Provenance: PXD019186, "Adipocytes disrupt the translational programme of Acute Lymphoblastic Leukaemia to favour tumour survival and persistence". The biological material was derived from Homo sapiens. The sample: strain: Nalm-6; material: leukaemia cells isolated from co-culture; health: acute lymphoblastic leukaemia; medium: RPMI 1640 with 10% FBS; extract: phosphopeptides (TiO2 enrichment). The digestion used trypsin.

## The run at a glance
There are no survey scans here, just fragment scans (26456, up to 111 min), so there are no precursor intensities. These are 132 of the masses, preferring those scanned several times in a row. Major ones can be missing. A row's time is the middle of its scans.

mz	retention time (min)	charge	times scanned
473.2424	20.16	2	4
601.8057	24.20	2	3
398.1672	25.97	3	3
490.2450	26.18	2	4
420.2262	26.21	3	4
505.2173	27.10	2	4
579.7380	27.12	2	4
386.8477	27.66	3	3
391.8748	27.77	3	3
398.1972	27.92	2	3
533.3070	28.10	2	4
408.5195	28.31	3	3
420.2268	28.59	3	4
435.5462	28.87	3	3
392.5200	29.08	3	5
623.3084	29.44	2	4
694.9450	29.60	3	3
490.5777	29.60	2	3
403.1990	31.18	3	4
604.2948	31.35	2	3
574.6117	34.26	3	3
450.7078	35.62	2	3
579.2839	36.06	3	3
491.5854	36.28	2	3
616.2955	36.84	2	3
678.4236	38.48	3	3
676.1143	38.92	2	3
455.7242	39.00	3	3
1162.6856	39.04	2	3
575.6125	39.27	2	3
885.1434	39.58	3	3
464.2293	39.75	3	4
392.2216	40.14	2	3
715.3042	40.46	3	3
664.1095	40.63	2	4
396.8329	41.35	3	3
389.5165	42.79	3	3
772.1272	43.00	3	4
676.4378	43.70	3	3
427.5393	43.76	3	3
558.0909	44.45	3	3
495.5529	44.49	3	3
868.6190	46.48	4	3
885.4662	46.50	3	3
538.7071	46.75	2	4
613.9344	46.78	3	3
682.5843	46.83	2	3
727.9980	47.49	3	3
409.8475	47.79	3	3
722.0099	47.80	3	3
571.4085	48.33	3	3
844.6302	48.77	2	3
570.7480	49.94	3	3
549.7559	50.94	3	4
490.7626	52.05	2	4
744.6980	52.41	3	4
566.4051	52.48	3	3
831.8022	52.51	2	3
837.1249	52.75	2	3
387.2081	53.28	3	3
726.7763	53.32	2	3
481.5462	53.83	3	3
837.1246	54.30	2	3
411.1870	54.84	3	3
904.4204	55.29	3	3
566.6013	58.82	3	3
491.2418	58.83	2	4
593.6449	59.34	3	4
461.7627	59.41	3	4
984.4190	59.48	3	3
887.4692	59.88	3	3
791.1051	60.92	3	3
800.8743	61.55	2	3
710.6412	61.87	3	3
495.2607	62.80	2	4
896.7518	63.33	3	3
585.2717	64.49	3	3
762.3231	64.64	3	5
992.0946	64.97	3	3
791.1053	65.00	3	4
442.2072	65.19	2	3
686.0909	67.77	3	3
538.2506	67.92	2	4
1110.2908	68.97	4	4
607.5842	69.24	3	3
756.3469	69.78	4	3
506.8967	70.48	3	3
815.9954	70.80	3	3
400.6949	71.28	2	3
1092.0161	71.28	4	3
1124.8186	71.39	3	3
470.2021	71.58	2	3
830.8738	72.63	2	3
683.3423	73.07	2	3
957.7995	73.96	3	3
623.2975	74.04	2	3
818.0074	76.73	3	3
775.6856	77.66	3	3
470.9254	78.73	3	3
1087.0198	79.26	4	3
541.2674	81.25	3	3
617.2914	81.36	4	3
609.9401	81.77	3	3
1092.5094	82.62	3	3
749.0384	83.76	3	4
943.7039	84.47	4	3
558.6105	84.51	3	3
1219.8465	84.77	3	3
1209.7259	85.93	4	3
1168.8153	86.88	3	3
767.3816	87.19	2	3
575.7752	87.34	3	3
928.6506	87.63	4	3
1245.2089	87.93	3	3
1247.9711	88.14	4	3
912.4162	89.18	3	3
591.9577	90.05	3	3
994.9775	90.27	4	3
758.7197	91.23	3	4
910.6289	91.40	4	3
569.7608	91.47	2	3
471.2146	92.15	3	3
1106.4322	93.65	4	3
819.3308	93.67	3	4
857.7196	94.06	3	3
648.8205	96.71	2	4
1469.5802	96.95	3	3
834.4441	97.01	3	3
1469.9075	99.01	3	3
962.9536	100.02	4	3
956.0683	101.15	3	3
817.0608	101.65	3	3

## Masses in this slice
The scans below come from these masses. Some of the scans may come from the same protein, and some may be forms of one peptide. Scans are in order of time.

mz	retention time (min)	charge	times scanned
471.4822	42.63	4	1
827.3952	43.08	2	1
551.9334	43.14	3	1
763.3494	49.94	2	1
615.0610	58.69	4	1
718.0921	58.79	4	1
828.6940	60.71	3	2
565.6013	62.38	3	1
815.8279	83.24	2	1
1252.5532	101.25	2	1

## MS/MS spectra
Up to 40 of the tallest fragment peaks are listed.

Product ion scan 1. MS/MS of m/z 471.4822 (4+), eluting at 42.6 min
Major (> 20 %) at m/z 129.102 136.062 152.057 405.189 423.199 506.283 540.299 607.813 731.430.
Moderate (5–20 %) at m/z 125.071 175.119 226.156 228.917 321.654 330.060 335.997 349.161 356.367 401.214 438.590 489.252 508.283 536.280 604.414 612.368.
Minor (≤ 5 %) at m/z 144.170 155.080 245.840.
Fragment annotation: 155.080 [b2] | 175.119 [y1] | 349.161 [internal PGGH] | 405.189 [b6-H2O] | 423.199 [b6] | 489.252 [y4-NH3] | 506.283 [y4] | 536.280 [b7] | 540.299 [y10²⁺] | 731.430 [y6]
Top candidate: PGGGPGLST(+79.97)PGGHPKPPHR, fair, 70%; alternatively PGGGPGLS(+79.97)TPGGHPKPPHR, speculative, 20%
The fragments leave the site open.
From: Splicing factor, proline- and glutamine-rich (SFPQ, P23246)

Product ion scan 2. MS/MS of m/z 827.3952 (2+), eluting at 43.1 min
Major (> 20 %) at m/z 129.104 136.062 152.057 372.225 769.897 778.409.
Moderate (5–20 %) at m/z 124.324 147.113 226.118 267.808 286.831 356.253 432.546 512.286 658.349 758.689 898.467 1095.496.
Fragment annotation: 129.104 [y1-H2O] | 147.113 [y1] | 226.118 [b2-NH3] | 372.225 [y3] | 512.286 [y5-H3PO4] | 658.349 [b7] | 778.409 [precursor-H3PO4²⁺] | 898.467 [y9-H3PO4] | 1095.496 [y10]
Top candidate: KNGSTAVAESVAS(+79.97)PQK, good, 85%; alternatively KNGSTAVAES(+79.97)VASPQK, speculative, 5%
The fragments leave the site open.
From: TP53-binding protein 1 (TP53BP1, Q12888)

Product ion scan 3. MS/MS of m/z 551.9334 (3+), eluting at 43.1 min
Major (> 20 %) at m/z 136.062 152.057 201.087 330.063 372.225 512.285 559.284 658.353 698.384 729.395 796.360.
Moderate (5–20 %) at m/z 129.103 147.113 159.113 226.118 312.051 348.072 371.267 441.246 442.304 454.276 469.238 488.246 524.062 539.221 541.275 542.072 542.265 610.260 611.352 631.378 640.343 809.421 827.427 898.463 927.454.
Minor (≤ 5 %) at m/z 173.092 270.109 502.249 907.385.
The same neutral mass as scan 2, at another charge and at about the same time. Recurring here: scan 2's b7, y1 and y3.
Fragment annotation: 129.103 [y1-H2O] | 147.113 [y1] | 173.092 [internal TA] | 201.087 [internal AE] | 226.118 [b2-NH3] | 372.225 [y3] | 441.246 [y4-H3PO4] | 488.246 [b5] | 512.285 [y5-H3PO4] | 539.221 [y4] | 541.275 [b6-H2O] | 559.284 [b6] | 610.260 [y5] | 611.352 [y6-H3PO4] | 640.343 [b7-H2O] | 658.353 [b7] | 698.384 [y7-H3PO4] | 729.395 [b8] | 796.360 [y7] | 827.427 [y8-H3PO4] | 898.463 [y9-H3PO4] | 907.385 [y8-H2O] | 927.454 [b10-H2O]
Top candidate: KNGSTAVAESVAS(+79.97)PQK, firm, 99%
From: TP53-binding protein 1 (TP53BP1, Q12888)

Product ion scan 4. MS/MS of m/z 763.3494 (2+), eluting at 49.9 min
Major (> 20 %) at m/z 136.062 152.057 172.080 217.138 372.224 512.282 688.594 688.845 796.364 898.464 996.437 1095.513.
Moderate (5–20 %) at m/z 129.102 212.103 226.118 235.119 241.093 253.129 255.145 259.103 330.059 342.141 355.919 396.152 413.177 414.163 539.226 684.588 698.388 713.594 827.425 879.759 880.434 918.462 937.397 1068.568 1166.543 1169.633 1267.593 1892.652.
Against scan 3, this peptide measures about 128.09 Da lighter. Shared peaks include scan 3's y3, y4 and y7.
Fragment annotation: 129.102 [y1-H2O] | 226.118 [internal PQ] | 241.093 [b3-H2O] | 259.103 [b3] | 342.141 [b4-H2O] | 372.224 [y3] | 413.177 [b5-H2O] | 414.163 [b5-NH3] | 512.282 [y5-H3PO4] | 539.226 [y4] | 698.388 [y7-H3PO4] | 796.364 [y7] | 827.425 [y8-H3PO4] | 898.464 [y9-H3PO4] | 996.437 [y9] | 1068.568 [y11-H3PO4] | 1095.513 [y10] | 1166.543 [y11] | 1169.633 [y12-H3PO4] | 1267.593 [y12]
Top candidate: NGSTAVAESVAS(+79.97)PQK, firm, 99%
From: TP53-binding protein 1 (TP53BP1, Q12888)

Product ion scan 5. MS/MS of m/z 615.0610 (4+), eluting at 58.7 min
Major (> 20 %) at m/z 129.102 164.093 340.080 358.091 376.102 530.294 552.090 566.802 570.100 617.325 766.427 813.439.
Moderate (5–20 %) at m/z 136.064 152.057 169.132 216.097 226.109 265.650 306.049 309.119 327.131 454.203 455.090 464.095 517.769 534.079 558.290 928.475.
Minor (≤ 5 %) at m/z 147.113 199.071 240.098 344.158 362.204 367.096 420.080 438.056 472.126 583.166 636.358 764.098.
Fragment annotation: 129.102 [y1-H2O] | 147.113 [y1] | 199.071 [b2-NH3] | 216.097 [b2] | 265.650 [y5²⁺] | 327.131 [b3-NH3] | 344.158 [b3] | 362.204 [y3] | 454.203 [b4-H2O] | 530.294 [y5] | 617.325 [y6] | 766.427 [y15-H3PO4²⁺] | 928.475 [y9]
Top candidate: QSQQPMKPIS(+79.97)PVKDPVSPASQK, good, 90%
From: TP53-binding protein 1 (TP53BP1, Q12888)

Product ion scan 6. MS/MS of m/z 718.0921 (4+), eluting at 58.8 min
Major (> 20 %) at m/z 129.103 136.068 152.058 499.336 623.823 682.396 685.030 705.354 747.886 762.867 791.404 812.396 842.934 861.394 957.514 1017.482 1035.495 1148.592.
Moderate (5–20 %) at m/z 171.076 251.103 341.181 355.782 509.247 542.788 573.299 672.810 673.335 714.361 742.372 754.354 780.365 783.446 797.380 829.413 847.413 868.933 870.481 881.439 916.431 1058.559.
Fragment annotation: 129.103 [y1-H2O] | 499.336 [y4] | 509.247 [b11-H2O²⁺] | 573.299 [y12-H3PO4²⁺] | 623.823 [y13-H3PO4²⁺] | 672.810 [y13²⁺] | 673.335 [b14-NH3²⁺] | 682.396 [y7-H3PO4] | 705.354 [y6-H2O] | 742.372 [b8-H2O] | 754.354 [y14²⁺] | 762.867 [y15-H3PO4²⁺] | 780.365 [y7] | 783.446 [y8-H3PO4] | 812.396 [y16-H3PO4²⁺] | 829.413 [b9-H2O] | 847.413 [b9] | 861.394 [y16²⁺] | 868.933 [y17-H3PO4²⁺] | 870.481 [y9-H3PO4] | 881.439 [y8] | 916.431 [b10-H2O] | 957.514 [y10-H3PO4] | 1017.482 [b11-H2O] | 1035.495 [b11] | 1058.559 [y11-H3PO4] | 1148.592 [b12]
Top candidate: KVTGTEGSSSTLVDYTSTSSTGGS(+79.97)PVRK, good, 85%; alternatively something unlisted, speculative, 15%
From: E3 ubiquitin-protein ligase RBBP6 (RBBP6, Q7Z6E9)

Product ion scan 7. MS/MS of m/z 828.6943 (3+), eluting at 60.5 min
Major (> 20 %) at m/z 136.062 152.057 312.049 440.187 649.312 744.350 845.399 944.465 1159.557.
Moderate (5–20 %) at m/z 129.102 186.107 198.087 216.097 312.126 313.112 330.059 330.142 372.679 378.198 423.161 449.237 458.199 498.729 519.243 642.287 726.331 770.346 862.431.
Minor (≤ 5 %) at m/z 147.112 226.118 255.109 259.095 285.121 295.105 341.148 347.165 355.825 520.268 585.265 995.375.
Fragment annotation: 129.102 [y1-H2O] | 147.112 [y1] | 198.087 [internal SQ-H2O] | 216.097 [internal SQ] | 226.118 [internal QP] | 312.126 [b4-H2O] | 313.112 [b4-NH3] | 330.142 [b4] | 341.148 [internal PQD] | 372.679 [y6²⁺] | 440.187 [b5-H2O] | 458.199 [b5] | 519.243 [y4] | 642.287 [b7] | 744.350 [y6] | 845.399 [y7] | 944.465 [y8] | 1159.557 [y10]
Top candidate: QGGSQPSSFS(+79.97)PGQSQVTPQDQEK, fair, 80%; alternatively QGGSQPSS(+79.97)FSPGQSQVTPQDQEK, speculative, 10%; alternatively something unlisted, speculative, 10%
The fragments leave the site open.
From: Cleavage stimulation factor subunit 2 tau variant (CSTF2T, Q9H0L4)

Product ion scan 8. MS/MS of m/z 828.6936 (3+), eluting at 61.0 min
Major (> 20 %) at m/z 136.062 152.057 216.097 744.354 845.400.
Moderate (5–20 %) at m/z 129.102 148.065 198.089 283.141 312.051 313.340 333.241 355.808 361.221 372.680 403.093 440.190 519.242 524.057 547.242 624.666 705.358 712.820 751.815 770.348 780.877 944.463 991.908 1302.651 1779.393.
Fragment annotation: 129.102 [y1-H2O] | 283.141 [internal PGQ] | 372.680 [y6²⁺] | 440.190 [b5-H2O] | 519.242 [y4] | 744.354 [y6] | 845.400 [y7] | 944.463 [y8]
Top candidate: QGGSQPSSFS(+79.97)PGQSQVTPQDQEK, speculative, 30%; alternatively QGGSQPSSFSPGQS(+79.97)QVTPQDQEK, speculative, 10%; alternatively QGGS(+79.97)QPSSFSPGQSQVTPQDQEK, speculative, 10%; alternatively QGGSQPSS(+79.97)FSPGQSQVTPQDQEK, speculative, 5%; alternatively something unlisted, tentative, 45%
The fragments leave the site open.
From: Cleavage stimulation factor subunit 2 tau variant (CSTF2T, Q9H0L4), if the peptide is right

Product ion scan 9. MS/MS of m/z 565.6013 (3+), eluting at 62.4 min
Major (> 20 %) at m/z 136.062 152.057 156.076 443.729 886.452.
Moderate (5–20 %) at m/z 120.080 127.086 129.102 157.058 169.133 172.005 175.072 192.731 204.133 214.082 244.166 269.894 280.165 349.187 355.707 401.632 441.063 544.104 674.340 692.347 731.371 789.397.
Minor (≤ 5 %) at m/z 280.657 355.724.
Fragment annotation: 156.076 [y1] | 157.058 [b2-H2O] | 175.072 [b2] | 214.082 [b3-H2O] | 443.729 [y9²⁺] | 674.340 [y7-H2O] | 692.347 [y7] | 789.397 [y8] | 886.452 [y9]
Top candidate: SSGLST(+79.97)PVPPSAGHLAH, tentative, 60%; alternatively SSGLS(+79.97)TPVPPSAGHLAH, speculative, 15%; alternatively SS(+79.97)GLSTPVPPSAGHLAH, speculative, 5%; alternatively something unlisted, speculative, 20%
The fragments leave the site open.
From: KN motif and ankyrin repeat domain-containing protein 2 (KANK2, Q63ZY3)

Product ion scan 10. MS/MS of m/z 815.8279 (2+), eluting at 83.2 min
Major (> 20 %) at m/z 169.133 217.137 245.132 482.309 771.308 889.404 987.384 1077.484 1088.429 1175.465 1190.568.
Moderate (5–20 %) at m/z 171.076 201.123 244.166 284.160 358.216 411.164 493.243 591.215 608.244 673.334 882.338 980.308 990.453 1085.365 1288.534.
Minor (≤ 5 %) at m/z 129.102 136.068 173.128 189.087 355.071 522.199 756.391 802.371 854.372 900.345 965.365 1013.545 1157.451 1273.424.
Fragment annotation: 129.102 [y1-H2O] | 171.076 [internal ST-H2O] | 173.128 [internal LS-CO] | 189.087 [internal ST] | 201.123 [internal LS] | 217.137 [a2] | 244.166 [y2] | 245.132 [b2] | 358.216 [b3] | 411.164 [y3] | 522.199 [y4-NH3] | 608.244 [y5-H3PO4] | 771.308 [y6-H3PO4] | 900.345 [y7-H3PO4] | 980.308 [y7-H2O] | 987.384 [y8-H3PO4] | 1085.365 [y8] | 1088.429 [y9-H3PO4] | 1175.465 [y10-H3PO4]
Top candidate: LMLSTSEYS(+79.97)QS(+79.97)PK, good, 95%
From: TP53-binding protein 1 (TP53BP1, Q12888)

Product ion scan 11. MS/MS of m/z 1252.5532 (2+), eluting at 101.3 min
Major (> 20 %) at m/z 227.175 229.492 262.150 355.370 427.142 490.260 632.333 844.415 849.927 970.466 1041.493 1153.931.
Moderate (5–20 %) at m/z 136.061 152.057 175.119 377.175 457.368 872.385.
Fragment annotation: 175.119 [y1] | 227.175 [b2] | 262.150 [y2] | 377.175 [y3] | 490.260 [y4] | 632.333 [y6] | 844.415 [y8] | 970.466 [y10-H3PO4] | 1041.493 [y11-H3PO4]
Top candidate: ILEYNNENDFLAGS(+79.97)PDAAIDSR, good, 90%
From: RNA-binding protein MEX3A (MEX3A, A1L020)

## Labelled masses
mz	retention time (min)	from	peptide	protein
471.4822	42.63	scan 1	PGGGPGLST(+79.97)PGGHPKPPHR (site uncertain)	SFPQ
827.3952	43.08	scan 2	KNGSTAVAESVAS(+79.97)PQK (site uncertain)	TP53BP1
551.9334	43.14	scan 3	KNGSTAVAESVAS(+79.97)PQK	TP53BP1
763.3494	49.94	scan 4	NGSTAVAESVAS(+79.97)PQK	TP53BP1
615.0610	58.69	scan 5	QSQQPMKPIS(+79.97)PVKDPVSPASQK	TP53BP1
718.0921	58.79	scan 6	KVTGTEGSSSTLVDYTSTSSTGGS(+79.97)PVRK	RBBP6
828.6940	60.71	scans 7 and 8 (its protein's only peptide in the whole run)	QGGSQPSSFS(+79.97)PGQSQVTPQDQEK (site uncertain)	CSTF2T (rests on one peptide)
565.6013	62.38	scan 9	SSGLST(+79.97)PVPPSAGHLAH (site uncertain)	KANK2
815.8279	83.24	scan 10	LMLSTSEYS(+79.97)QS(+79.97)PK	TP53BP1
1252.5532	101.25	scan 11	ILEYNNENDFLAGS(+79.97)PDAAIDSR	MEX3A

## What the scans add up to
- Scans 2, 3, 4, 5 and 10: 4 peptides of TP53-binding protein 1 (TP53BP1, Q12888). These scans cover residues 515-527, 1016-1031 and 1085-1106 of its 1972 residues.